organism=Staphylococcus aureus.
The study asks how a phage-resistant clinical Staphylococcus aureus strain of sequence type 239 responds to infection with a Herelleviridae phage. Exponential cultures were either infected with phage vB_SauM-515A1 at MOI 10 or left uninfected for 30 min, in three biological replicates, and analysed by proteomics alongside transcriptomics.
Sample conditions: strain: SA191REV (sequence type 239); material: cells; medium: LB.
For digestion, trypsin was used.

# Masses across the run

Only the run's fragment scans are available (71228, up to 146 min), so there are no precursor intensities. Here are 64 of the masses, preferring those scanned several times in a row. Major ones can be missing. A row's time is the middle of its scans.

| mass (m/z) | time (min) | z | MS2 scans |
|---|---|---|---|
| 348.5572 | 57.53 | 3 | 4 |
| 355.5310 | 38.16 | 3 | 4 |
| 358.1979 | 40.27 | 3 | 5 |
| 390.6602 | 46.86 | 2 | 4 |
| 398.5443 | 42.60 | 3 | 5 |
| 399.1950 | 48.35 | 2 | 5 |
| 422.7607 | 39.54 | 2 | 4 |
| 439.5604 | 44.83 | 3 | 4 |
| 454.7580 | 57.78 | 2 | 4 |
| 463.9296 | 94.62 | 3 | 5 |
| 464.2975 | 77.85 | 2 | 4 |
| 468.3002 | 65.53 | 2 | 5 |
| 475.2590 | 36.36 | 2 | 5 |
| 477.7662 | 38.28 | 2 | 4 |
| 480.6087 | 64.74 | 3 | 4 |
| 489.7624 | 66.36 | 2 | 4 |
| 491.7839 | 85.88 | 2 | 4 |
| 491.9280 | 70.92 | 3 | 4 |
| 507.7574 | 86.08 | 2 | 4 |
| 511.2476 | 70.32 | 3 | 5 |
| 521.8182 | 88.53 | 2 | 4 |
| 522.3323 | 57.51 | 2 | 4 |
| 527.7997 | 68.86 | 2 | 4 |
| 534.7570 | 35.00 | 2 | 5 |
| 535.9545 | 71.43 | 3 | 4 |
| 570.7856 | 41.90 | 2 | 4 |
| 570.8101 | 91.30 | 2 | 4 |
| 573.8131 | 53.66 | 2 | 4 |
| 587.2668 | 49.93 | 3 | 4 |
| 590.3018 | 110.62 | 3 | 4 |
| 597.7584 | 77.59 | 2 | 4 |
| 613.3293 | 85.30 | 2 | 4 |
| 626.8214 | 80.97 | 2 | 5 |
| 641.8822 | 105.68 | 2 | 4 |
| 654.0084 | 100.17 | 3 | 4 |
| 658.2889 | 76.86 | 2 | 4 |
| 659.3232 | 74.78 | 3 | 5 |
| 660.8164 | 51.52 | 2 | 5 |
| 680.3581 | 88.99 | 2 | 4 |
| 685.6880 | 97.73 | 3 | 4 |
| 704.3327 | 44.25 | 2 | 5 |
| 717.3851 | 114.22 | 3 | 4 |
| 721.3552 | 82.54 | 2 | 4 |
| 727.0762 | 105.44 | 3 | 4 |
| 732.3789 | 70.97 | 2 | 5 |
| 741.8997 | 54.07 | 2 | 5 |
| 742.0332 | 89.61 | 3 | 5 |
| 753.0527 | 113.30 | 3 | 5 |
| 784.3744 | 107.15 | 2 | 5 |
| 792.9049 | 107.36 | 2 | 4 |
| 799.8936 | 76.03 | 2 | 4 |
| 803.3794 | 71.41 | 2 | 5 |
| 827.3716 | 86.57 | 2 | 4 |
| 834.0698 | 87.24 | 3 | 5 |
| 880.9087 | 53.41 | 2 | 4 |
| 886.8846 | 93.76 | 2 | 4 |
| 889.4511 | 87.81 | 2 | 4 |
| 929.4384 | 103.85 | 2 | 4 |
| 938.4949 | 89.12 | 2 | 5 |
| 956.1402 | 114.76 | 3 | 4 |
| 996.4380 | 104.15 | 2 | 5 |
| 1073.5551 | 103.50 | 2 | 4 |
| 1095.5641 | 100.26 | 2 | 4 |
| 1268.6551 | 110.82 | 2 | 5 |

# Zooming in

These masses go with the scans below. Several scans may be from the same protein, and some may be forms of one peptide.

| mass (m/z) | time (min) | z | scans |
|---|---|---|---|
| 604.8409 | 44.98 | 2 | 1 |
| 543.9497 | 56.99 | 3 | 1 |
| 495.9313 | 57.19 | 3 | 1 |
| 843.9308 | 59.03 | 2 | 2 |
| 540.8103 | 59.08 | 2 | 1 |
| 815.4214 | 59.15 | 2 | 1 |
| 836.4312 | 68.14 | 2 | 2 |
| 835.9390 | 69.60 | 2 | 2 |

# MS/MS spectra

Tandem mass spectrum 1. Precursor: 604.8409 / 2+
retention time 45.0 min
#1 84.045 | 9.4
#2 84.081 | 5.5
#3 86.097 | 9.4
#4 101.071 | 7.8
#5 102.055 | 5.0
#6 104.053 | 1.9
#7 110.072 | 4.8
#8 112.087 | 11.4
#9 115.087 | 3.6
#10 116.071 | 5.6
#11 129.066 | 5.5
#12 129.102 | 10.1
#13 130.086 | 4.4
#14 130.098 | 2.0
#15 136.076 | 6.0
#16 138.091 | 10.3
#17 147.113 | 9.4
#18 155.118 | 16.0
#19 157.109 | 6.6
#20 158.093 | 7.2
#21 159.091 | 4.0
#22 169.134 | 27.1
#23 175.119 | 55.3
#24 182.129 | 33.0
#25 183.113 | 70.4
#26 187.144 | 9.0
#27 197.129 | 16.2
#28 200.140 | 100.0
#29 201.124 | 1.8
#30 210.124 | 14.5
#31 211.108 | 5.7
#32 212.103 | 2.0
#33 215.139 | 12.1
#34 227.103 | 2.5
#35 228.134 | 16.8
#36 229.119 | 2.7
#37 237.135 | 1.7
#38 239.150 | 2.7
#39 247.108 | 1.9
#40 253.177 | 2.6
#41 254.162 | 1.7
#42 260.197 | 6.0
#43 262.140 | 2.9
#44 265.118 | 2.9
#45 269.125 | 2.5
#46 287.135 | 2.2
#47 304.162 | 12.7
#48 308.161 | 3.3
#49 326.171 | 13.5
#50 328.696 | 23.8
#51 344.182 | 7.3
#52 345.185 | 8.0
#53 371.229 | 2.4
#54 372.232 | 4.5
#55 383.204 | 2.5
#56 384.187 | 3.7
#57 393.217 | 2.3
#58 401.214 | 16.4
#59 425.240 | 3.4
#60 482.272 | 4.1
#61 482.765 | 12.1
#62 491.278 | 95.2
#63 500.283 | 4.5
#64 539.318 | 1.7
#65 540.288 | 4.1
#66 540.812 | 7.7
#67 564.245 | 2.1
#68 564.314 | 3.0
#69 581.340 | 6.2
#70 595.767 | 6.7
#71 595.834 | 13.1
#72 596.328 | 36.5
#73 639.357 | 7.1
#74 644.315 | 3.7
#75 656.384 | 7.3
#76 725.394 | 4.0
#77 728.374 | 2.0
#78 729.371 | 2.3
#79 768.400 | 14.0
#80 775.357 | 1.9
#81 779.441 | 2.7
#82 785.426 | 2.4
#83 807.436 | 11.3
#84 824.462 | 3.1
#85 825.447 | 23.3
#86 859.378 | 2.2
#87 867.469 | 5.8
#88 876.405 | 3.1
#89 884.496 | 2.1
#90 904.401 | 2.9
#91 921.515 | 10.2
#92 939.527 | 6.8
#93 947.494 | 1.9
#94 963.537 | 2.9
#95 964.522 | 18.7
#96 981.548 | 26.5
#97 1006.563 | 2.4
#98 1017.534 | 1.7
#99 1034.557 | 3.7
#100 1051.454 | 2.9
Top hit: QVPVEVRPER [confident]
Peak labels:
y(1)+	175.119
y(2)+	304.162
y(3)+	401.214
y(5)+	656.384
y(5)++	328.696
y(6)+	785.426
y(6)++	393.217
y(7)+	884.496
y(8)+	981.548
y(8)++	491.278
y(9)++	540.812
b(2)+	228.134
b(9)+	1034.557
y(1)-H2O+	157.109
y(1)-NH3+	158.093
y(2)-NH3+	287.135
y(3)-H2O+	383.204
y(3)-NH3+	384.187
y(4)-NH3+	540.288
y(5)-NH3+	639.357
y(6)-NH3+	768.400
y(7)-NH3+	867.469
y(8)-H2O+	963.537
y(8)-NH3+	964.522
y(8)-H2O++	482.272
y(8)-NH3++	482.765
b(2)-H2O+	210.124
b(2)-NH3+	211.108
b(3)-NH3+	308.161
b(9)-NH3+	1017.534
a(1)+	101.071
a(2)+	200.140
a(9)+	1006.563
prec-H2O++	595.834
prec-NH3++	596.328
internal VP-CO	169.134
internal VP	197.129
internal VE-CO	201.124
internal PE	227.103
internal VE	229.119
internal RP	254.162
internal PVE	326.171
internal VPVE	425.240
internal PVEVR	581.340
imm E-H2O	84.045
imm E	102.055
imm R-NH3	112.087

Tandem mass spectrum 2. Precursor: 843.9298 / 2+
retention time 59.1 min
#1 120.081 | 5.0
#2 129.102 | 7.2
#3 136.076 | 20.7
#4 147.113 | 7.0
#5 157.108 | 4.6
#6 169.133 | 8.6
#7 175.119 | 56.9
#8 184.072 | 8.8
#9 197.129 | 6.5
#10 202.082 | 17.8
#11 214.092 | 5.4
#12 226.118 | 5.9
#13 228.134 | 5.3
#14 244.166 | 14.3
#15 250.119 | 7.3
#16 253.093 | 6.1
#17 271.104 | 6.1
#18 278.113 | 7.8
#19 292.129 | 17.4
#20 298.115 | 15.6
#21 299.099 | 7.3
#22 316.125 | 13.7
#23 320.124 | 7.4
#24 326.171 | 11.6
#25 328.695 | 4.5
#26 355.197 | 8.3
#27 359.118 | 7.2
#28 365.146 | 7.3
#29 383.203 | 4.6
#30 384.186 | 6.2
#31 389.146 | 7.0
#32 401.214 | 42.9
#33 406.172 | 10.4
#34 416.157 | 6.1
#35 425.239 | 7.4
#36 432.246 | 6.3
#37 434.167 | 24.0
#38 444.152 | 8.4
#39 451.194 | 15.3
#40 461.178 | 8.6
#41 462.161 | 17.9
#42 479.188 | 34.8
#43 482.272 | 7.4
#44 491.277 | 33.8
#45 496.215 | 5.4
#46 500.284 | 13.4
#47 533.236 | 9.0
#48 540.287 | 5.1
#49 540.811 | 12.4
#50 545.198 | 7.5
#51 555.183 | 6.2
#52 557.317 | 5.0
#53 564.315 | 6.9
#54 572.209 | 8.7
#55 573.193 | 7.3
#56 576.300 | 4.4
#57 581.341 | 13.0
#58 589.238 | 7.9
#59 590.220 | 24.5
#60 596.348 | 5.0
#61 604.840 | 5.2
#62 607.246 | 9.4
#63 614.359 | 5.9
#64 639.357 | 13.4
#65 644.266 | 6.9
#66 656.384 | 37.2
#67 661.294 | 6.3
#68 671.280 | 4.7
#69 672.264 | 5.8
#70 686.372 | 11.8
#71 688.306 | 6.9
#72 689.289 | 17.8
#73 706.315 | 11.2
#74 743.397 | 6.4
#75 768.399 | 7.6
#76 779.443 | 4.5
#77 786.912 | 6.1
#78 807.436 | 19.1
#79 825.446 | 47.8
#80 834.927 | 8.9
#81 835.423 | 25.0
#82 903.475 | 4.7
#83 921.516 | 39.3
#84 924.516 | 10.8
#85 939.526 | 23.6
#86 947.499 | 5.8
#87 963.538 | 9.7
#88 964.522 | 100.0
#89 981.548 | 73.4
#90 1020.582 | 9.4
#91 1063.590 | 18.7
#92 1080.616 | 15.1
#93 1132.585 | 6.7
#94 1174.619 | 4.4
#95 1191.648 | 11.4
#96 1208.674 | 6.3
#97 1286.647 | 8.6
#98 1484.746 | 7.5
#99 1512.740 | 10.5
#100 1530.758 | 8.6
Relative to scan 1, this peptide measures about 478.18 Da heavier. Recurring here: that scan's y(1)+, y(3)+, y(5)+, y(8)+, y(8)++ and y(9)++. Shifted by that mass: scan 1's b(2)+ to 706.315 (b(7)+ here), b(9)+ to 1512.740 (b(14)+ here).
Top hit: GGSNYQVPVEVRPER [confident]
Peak labels:
y(1)+	175.119
y(3)+	401.214
y(4)+	557.317
y(5)+	656.384
y(8)+	981.548
y(8)++	491.277
y(9)+	1080.616
y(9)++	540.811
y(10)+	1208.674
y(10)++	604.840
y(11)++	686.372
y(12)++	743.397
y(13)++	786.912
b(3)+	202.082
b(4)+	316.125
b(5)+	479.188
b(6)+	607.246
b(7)+	706.315
b(12)+	1286.647
b(14)+	1512.740
y(1)-H2O+	157.108
y(3)-H2O+	383.203
y(3)-NH3+	384.186
y(4)-NH3+	540.287
y(5)-NH3+	639.357
y(6)-NH3+	768.399
y(8)-H2O+	963.538
y(8)-NH3+	964.522
y(8)-H2O++	482.272
y(9)-NH3+	1063.590
y(10)-NH3+	1191.648
b(3)-H2O+	184.072
b(4)-H2O+	298.115
b(4)-NH3+	299.099
b(5)-H2O+	461.178
b(5)-NH3+	462.161
b(6)-H2O+	589.238
b(6)-NH3+	590.220
b(7)-H2O+	688.306
b(7)-NH3+	689.289
a(5)+	451.194
a(14)+	1484.746
prec-H2O++	834.927
prec-NH3++	835.423
internal VP-CO	169.133
internal VP	197.129
internal QV	228.134
internal NY-CO	250.119
internal NY	278.113
internal YQ	292.129
internal PVE	326.171
internal SNY	365.146
internal NYQ	406.172
internal VPVE	425.239
internal PVEVR	581.341
imm Y	136.076

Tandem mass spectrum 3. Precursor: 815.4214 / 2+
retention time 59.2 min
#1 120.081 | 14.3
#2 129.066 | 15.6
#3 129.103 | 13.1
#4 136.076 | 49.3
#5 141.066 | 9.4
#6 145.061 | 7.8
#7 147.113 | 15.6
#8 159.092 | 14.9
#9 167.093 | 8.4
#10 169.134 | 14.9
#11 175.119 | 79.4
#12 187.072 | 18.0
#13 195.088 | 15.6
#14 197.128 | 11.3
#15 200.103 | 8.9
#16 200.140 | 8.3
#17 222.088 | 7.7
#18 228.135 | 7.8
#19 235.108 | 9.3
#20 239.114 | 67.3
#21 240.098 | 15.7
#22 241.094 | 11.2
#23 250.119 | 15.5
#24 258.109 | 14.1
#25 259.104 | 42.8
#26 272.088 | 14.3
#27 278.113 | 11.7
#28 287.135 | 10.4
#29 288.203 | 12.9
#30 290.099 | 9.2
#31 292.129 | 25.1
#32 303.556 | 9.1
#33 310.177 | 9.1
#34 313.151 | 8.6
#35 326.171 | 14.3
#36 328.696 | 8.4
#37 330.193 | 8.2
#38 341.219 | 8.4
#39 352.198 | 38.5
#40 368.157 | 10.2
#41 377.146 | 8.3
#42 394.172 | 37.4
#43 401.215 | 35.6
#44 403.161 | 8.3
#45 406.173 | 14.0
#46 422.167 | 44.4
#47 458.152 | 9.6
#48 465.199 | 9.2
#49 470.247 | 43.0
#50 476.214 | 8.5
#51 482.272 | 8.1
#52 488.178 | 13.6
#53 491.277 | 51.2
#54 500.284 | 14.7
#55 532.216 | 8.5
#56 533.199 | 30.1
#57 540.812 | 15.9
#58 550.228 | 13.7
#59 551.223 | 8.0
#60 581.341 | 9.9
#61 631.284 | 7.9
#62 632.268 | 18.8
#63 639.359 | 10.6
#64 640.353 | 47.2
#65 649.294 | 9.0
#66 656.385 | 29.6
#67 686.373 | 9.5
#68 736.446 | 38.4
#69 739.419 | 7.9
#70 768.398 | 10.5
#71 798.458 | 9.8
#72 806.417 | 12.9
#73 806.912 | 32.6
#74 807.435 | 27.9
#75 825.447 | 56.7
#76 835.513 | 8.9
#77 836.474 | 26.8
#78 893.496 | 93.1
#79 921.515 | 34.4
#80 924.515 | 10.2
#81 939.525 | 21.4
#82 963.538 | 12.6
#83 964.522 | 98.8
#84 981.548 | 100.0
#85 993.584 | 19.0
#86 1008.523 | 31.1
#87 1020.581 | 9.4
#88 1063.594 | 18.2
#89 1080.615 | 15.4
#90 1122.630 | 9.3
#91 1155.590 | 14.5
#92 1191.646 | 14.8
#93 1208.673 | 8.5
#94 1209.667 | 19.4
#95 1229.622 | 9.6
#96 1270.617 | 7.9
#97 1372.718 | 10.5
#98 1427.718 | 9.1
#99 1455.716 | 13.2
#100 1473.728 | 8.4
Against scan 2, the neutral mass is about 57.02 Da lighter. Shared peaks include scan 2's y(3)+, y(5)+, y(8)+, y(8)++, y(9)+, y(9)++, y(10)+ and y(11)++. Moved by the same mass: scan 2's b(3)+ to 145.061 (b(2)+ here), b(4)+ to 259.104 (b(3)+ here), b(5)+ to 422.167 (b(4)+ here), b(6)+ to 550.228 (b(5)+ here), b(7)+ to 649.294 (b(6)+ here).
Top hit: GSNYQVPVEVRPER [confident]
Peak labels:
y(1)+	175.119
y(3)+	401.215
y(5)+	656.385
y(8)+	981.548
y(8)++	491.277
y(9)+	1080.615
y(9)++	540.812
y(10)+	1208.673
y(11)++	686.373
b(2)+	145.061
b(3)+	259.104
b(4)+	422.167
b(5)+	550.228
b(6)+	649.294
b(11)+	1229.622
b(13)+	1455.716
y(2)-NH3+	287.135
y(5)-NH3+	639.359
y(6)-NH3+	768.398
y(8)-H2O+	963.538
y(8)-NH3+	964.522
y(8)-H2O++	482.272
y(9)-NH3+	1063.594
y(10)-NH3+	1191.646
b(3)-H2O+	241.094
b(5)-H2O+	532.216
b(5)-NH3+	533.199
b(6)-H2O+	631.284
b(6)-NH3+	632.268
a(4)+	394.172
prec-H2O++	806.417
prec-NH3++	806.912
internal VP-CO	169.134
internal VP	197.128
internal QV-CO	200.140
internal QV	228.135
internal NY-CO	250.119
internal NY	278.113
internal YQ	292.129
internal PVE	326.171
internal NYQ	406.173
internal PVEVR	581.341
imm Y	136.076

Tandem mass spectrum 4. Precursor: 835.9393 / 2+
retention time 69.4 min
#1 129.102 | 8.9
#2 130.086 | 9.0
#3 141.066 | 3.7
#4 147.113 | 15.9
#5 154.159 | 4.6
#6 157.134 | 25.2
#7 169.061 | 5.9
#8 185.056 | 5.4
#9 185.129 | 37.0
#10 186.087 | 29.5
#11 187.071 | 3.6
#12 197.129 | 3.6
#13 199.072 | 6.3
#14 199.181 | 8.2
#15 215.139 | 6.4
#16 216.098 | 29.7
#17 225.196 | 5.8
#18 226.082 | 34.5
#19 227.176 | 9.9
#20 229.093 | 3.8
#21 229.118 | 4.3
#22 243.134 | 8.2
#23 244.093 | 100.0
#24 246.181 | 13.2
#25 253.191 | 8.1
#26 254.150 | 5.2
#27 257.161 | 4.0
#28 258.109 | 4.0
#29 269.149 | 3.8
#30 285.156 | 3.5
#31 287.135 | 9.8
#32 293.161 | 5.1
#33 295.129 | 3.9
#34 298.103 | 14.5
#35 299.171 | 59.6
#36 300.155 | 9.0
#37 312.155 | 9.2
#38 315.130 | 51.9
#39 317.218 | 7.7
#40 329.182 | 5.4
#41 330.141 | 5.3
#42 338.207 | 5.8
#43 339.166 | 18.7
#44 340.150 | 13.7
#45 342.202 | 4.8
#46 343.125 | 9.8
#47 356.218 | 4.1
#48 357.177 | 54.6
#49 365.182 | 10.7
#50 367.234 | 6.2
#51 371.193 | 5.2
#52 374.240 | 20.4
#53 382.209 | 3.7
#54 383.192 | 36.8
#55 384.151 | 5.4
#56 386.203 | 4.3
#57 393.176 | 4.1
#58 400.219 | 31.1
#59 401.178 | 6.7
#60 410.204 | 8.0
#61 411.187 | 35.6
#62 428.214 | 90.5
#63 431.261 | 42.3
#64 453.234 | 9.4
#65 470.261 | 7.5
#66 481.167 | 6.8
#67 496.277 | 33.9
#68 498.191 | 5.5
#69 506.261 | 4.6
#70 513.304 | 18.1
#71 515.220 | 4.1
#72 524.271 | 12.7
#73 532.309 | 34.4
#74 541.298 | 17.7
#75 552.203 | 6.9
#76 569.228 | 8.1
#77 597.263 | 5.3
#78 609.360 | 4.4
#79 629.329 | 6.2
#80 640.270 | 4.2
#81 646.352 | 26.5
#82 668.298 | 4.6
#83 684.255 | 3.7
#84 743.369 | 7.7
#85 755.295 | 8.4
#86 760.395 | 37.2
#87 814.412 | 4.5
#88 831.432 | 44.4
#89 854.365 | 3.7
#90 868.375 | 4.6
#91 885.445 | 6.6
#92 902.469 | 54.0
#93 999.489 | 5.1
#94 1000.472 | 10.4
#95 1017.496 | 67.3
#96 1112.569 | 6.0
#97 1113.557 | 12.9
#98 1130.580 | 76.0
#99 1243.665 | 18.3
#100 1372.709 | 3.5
Top hit: LANEILDAANNTGGAVK [confident]
Peak labels:
y(1)+	147.113
y(2)+	246.181
y(3)+	317.218
y(4)+	374.240
y(5)+	431.261
y(6)+	532.309
y(7)+	646.352
y(8)+	760.395
y(9)+	831.432
y(10)+	902.469
y(11)+	1017.496
y(12)+	1130.580
y(13)+	1243.665
y(14)+	1372.709
b(2)+	185.129
b(3)+	299.171
b(4)+	428.214
b(5)+	541.298
y(1)-H2O+	129.102
y(1)-NH3+	130.086
y(7)-NH3+	629.329
y(8)-NH3+	743.369
y(9)-NH3+	814.412
y(10)-NH3+	885.445
y(11)-H2O+	999.489
y(11)-NH3+	1000.472
y(12)-H2O+	1112.569
y(12)-NH3+	1113.557
b(4)-H2O+	410.204
b(4)-NH3+	411.187
b(5)-NH3+	524.271
a(2)+	157.134
a(4)+	400.219
a(5)+	513.304
internal AN	186.087
internal DA	187.071
internal IL-CO	199.181
internal EI-CO	215.139
internal NT	216.098
internal NE-H2O	226.082
internal IL	227.176
internal NN	229.093
internal LD	229.118
internal EI	243.134
internal NE	244.093
internal DAA	258.109
internal GGAV	285.156
internal TGGA	287.135
internal LDA	300.155
internal ANE	315.130
internal NNT	330.141
internal EIL-H2O	338.207
internal NEI-H2O	339.166
internal ILD	342.202
internal EIL	356.218
internal NEI	357.177
internal LDAA	371.193
internal ANNT	401.178
internal NEIL	470.261

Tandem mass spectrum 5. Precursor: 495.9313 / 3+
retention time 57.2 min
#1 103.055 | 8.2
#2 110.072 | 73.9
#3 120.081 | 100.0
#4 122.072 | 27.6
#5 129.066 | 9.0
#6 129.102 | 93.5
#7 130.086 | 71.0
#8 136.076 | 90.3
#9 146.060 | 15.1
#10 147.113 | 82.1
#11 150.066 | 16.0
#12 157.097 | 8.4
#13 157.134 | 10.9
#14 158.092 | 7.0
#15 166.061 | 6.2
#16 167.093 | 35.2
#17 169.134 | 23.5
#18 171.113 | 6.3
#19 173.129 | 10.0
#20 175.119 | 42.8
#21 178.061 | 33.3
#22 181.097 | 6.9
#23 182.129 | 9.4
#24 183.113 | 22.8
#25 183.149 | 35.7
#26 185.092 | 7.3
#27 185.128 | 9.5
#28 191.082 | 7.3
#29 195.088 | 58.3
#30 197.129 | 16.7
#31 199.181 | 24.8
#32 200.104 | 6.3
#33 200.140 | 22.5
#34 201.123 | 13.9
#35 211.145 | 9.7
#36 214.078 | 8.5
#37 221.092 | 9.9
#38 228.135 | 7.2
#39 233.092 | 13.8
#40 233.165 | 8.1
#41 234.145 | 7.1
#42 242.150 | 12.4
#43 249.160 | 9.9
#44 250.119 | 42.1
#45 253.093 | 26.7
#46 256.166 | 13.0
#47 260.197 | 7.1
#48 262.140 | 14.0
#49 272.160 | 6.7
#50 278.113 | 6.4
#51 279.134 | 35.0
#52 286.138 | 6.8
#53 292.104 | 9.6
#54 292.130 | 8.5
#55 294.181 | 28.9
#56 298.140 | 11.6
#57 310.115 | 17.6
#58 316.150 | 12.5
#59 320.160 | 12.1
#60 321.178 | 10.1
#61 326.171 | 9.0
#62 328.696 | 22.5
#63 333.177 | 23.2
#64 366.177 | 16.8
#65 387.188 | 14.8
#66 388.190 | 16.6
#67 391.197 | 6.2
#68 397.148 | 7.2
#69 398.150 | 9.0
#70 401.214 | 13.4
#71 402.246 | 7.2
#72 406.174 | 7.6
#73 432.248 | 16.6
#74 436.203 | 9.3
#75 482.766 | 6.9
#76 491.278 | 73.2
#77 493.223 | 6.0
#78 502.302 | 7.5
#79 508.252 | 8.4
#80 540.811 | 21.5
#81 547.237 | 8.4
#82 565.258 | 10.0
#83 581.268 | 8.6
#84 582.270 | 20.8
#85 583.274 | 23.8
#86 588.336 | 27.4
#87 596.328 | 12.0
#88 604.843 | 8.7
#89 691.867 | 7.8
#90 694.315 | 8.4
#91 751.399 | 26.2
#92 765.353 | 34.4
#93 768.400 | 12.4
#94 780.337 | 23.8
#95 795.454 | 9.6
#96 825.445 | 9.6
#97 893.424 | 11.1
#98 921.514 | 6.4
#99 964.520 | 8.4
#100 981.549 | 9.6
Relative to scan 3, the neutral mass is about 144.06 Da lighter. The peaks in common include scan 3's y(1)+, y(3)+, y(8)+, y(8)++ and y(9)++. Moved by the same mass: that scan's b(4)+ to 278.113 (b(2)+ here), b(5)+ to 406.174 (b(3)+ here).
Top hit: NYQVPVEVRPER [confident]
Peak labels:
y(1)+	175.119
y(3)+	401.214
y(5)++	328.696
y(8)+	981.549
y(8)++	491.278
y(9)++	540.811
y(10)++	604.843
b(2)+	278.113
b(3)+	406.174
y(1)-NH3+	158.092
y(6)-NH3+	768.400
y(8)-NH3+	964.520
y(8)-NH3++	482.766
y(10)-NH3++	596.328
a(2)+	250.119
imm Y	136.076

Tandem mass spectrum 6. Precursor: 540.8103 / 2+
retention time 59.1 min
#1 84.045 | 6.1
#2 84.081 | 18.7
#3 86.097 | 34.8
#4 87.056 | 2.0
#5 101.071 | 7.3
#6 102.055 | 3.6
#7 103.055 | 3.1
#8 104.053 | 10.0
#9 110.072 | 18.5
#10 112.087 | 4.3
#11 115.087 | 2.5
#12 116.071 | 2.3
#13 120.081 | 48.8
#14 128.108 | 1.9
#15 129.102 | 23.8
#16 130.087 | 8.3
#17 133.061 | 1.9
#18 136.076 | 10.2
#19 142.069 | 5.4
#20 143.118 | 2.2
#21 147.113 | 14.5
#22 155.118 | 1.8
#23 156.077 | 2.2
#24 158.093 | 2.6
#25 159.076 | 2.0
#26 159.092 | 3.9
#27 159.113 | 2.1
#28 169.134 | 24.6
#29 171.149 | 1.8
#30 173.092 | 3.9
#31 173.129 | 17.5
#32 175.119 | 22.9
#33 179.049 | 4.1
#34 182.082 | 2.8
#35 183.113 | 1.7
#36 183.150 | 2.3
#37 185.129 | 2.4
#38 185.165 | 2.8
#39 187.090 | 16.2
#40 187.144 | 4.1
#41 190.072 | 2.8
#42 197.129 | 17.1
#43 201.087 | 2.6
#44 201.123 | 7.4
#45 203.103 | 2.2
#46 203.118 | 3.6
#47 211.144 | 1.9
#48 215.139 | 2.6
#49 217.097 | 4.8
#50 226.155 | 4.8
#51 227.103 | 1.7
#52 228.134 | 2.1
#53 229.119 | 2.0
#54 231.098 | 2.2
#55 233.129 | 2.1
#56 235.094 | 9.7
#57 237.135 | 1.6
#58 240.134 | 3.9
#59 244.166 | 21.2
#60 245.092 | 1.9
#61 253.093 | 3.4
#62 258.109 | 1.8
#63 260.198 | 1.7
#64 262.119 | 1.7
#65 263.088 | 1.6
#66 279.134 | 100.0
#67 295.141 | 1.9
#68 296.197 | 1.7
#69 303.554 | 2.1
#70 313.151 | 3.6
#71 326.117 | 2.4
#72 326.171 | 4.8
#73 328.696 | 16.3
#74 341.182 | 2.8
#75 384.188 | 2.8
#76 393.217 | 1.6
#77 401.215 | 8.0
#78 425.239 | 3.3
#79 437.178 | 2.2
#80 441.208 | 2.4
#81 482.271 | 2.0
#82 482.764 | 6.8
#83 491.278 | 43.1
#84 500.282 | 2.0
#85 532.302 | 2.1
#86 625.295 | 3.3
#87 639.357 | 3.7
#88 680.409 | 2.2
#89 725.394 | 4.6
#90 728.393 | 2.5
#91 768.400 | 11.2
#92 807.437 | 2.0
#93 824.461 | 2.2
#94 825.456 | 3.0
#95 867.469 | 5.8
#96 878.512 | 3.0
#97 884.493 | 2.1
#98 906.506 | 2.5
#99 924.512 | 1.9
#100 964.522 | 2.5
Compared with scan 1, this peptide measures about 128.06 Da lighter. The peaks in common include scan 1's y(1)+, y(3)+, y(5)++, y(6)++, y(7)+ and y(8)++. Moved by the same mass: that scan's b(9)+ to 906.506 (b(8)+ here).
Top hit: VPVEVRPER [confident]
Peak labels:
y(1)+	175.119
y(3)+	401.215
y(5)++	328.696
y(6)++	393.217
y(7)+	884.493
y(8)++	491.278
b(2)+	197.129
b(3)+	296.197
b(4)+	425.239
b(6)+	680.409
b(8)+	906.506
y(1)-NH3+	158.093
y(3)-NH3+	384.188
y(5)-NH3+	639.357
y(6)-NH3+	768.400
y(7)-NH3+	867.469
y(8)-NH3+	964.522
y(8)-H2O++	482.271
y(8)-NH3++	482.764
a(2)+	169.134
a(8)+	878.512
prec-NH3++	532.302
internal PVE	326.171
imm E-H2O	84.045
imm E	102.055
imm R-NH3	112.087

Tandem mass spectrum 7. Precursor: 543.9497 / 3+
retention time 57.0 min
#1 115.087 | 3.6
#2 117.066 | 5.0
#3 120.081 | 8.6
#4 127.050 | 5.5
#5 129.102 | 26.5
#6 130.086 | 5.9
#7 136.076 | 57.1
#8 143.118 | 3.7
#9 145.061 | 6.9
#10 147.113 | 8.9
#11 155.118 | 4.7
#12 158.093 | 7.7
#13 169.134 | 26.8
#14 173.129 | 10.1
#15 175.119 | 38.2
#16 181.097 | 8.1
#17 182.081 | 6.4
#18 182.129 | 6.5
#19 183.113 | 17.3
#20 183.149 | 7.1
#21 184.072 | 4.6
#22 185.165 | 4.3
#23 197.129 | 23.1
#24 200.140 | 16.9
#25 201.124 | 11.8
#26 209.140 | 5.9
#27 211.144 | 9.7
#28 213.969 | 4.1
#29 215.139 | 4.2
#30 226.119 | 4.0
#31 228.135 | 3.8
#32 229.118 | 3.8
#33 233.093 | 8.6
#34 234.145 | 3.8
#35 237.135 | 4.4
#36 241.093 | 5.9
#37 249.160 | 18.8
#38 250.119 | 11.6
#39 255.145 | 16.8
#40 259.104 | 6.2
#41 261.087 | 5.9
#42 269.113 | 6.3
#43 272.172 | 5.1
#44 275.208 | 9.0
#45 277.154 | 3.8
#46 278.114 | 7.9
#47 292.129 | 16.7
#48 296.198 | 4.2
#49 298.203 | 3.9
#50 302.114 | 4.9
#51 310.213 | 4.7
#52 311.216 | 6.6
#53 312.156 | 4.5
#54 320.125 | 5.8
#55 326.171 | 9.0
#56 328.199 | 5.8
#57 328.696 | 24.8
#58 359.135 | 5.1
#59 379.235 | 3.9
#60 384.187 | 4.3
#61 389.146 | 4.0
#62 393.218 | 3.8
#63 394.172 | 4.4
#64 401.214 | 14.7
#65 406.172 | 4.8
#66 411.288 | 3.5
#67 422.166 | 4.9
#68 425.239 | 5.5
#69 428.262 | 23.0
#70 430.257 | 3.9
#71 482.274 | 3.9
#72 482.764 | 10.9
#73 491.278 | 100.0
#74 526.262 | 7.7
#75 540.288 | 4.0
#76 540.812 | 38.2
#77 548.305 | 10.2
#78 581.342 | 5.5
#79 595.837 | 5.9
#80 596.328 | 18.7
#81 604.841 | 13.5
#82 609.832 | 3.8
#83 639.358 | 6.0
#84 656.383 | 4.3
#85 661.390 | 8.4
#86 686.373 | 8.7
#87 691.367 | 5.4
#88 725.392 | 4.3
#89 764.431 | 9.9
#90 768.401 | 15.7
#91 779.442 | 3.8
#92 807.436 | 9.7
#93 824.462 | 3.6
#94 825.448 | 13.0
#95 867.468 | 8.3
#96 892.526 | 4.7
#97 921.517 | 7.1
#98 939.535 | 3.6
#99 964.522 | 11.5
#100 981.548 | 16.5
Same neutral mass as scan 3, in a different charge state, but 2 min earlier. The peaks in common include scan 3's b(4)+, y(1)+, y(3)+, y(5)+, y(8)+, y(8)++, y(9)++ and y(11)++.
Top hit: GSNYQVPVEVRPER [confident]
Peak labels:
y(1)+	175.119
y(3)+	401.214
y(5)+	656.383
y(5)++	328.696
y(6)++	393.218
y(8)+	981.548
y(8)++	491.278
y(9)++	540.812
y(10)++	604.841
y(11)++	686.373
b(2)+	145.061
b(3)+	259.104
b(4)+	422.166
y(1)-NH3+	158.093
y(3)-NH3+	384.187
y(4)-NH3+	540.288
y(5)-NH3+	639.358
y(6)-NH3+	768.401
y(7)-NH3+	867.468
y(8)-NH3+	964.522
y(8)-H2O++	482.274
y(8)-NH3++	482.764
y(10)-H2O++	595.837
y(10)-NH3++	596.328
b(2)-H2O+	127.050
b(3)-H2O+	241.093
a(2)+	117.066
a(4)+	394.172
internal VP-CO	169.134
internal VP	197.129
internal QV-CO	200.140
internal VE-CO	201.124
internal QV	228.135
internal VE	229.118
internal NY-CO	250.119
internal NY	278.114
internal YQ	292.129
internal VPV	296.198
internal PVE	326.171
internal NYQ	406.172
internal VPVE	425.239
internal PVEVR	581.342
imm Y	136.076

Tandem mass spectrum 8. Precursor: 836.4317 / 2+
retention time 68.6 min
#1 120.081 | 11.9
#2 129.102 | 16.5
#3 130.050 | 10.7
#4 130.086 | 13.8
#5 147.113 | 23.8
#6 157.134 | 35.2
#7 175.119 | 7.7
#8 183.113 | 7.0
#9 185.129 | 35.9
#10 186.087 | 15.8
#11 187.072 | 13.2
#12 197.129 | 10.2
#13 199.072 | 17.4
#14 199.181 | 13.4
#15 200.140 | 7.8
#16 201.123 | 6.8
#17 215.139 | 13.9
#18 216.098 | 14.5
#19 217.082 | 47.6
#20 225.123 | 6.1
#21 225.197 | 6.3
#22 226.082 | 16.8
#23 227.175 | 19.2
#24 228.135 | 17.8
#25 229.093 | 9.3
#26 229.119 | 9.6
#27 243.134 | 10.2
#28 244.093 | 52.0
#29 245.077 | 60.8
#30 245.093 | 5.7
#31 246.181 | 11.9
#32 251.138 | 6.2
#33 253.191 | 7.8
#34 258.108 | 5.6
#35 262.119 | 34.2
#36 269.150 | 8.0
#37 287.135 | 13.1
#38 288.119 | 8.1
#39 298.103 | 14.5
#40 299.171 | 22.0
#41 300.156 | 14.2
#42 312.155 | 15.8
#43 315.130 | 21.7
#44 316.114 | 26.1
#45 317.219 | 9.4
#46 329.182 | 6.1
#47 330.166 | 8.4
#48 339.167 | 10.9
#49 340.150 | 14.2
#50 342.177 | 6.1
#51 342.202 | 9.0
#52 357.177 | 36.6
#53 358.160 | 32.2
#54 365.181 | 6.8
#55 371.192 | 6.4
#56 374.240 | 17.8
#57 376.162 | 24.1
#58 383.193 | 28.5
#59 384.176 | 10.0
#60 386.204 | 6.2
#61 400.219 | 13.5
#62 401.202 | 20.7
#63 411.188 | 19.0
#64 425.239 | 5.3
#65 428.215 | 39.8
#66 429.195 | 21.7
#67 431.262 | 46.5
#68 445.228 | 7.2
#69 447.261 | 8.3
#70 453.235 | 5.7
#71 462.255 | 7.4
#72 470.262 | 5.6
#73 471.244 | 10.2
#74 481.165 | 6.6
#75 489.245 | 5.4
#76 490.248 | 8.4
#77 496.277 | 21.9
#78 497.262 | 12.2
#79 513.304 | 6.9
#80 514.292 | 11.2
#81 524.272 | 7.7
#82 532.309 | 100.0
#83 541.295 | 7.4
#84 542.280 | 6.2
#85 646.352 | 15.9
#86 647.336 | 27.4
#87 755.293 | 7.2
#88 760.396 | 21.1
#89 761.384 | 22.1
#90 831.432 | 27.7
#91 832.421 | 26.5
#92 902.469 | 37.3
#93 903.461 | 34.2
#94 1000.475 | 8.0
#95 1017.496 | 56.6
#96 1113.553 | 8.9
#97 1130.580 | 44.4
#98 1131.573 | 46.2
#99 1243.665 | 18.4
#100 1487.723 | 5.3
Against scan 4, this peptide measures about 0.98 Da heavier. Recurring here: scan 4's y(6)+, y(7)+, y(8)+, y(9)+, y(10)+, y(11)+, y(12)+ and y(13)+. Moved by the same mass: scan 4's b(3)+ to 300.156, b(4)+ to 429.195, b(5)+ to 542.280.
Top hit: LAN[Deamidated]EILDAANNTGGAVK [probable]
Peak labels:
y(1)+	147.113
y(2)+	246.181
y(3)+	317.219
y(4)+	374.240
y(5)+	431.262
y(6)+	532.309
y(7)+	646.352
y(8)+	760.396
y(9)+	831.432
y(10)+	902.469
y(11)+	1017.496
y(12)+	1130.580
y(13)+	1243.665
y(15)+	1487.723
b(2)+	185.129
b(3)+	300.156
b(4)+	429.195
b(5)+	542.280
y(1)-H2O+	129.102
y(1)-NH3+	130.086
y(11)-NH3+	1000.475
y(12)-NH3+	1113.553
b(4)-H2O+	411.188
b(5)-H2O+	524.272
a(2)+	157.134
a(4)+	401.202
internal GGA	186.087
internal TGG	216.098
internal GAV	228.135
internal DAA	258.108
internal TGGA	287.135
internal AN[Deamidated]E-H2O	298.103
internal AN[Deamidated]E	316.114
internal N[Deamidated]EI-H2O	340.150
internal ILD	342.202
internal N[Deamidated]EI	358.160
internal LDAA	371.192
internal N[Deamidated]EIL	471.244

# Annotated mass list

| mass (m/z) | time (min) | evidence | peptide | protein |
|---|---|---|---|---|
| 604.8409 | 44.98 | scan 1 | QVPVEVRPER | rpsG |
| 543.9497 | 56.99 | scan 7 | GSNYQVPVEVRPER | rpsG |
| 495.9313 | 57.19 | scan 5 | NYQVPVEVRPER | rpsG |
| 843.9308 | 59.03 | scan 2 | GGSNYQVPVEVRPER | rpsG |
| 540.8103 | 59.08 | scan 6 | VPVEVRPER | rpsG |
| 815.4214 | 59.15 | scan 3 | GSNYQVPVEVRPER | rpsG |
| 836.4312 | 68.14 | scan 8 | LAN[Deamidated]EILDAANNTGGAVK | rpsG |
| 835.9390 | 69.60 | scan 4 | LANEILDAANNTGGAVK | rpsG |

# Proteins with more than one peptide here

- Scans 1, 2, 3, 4, 5, 6, 7 and 8: 6 peptides of Small ribosomal subunit protein uS7 (rpsG, P66615). These scans cover residues 81-95 and 120-136 of its 156 residues.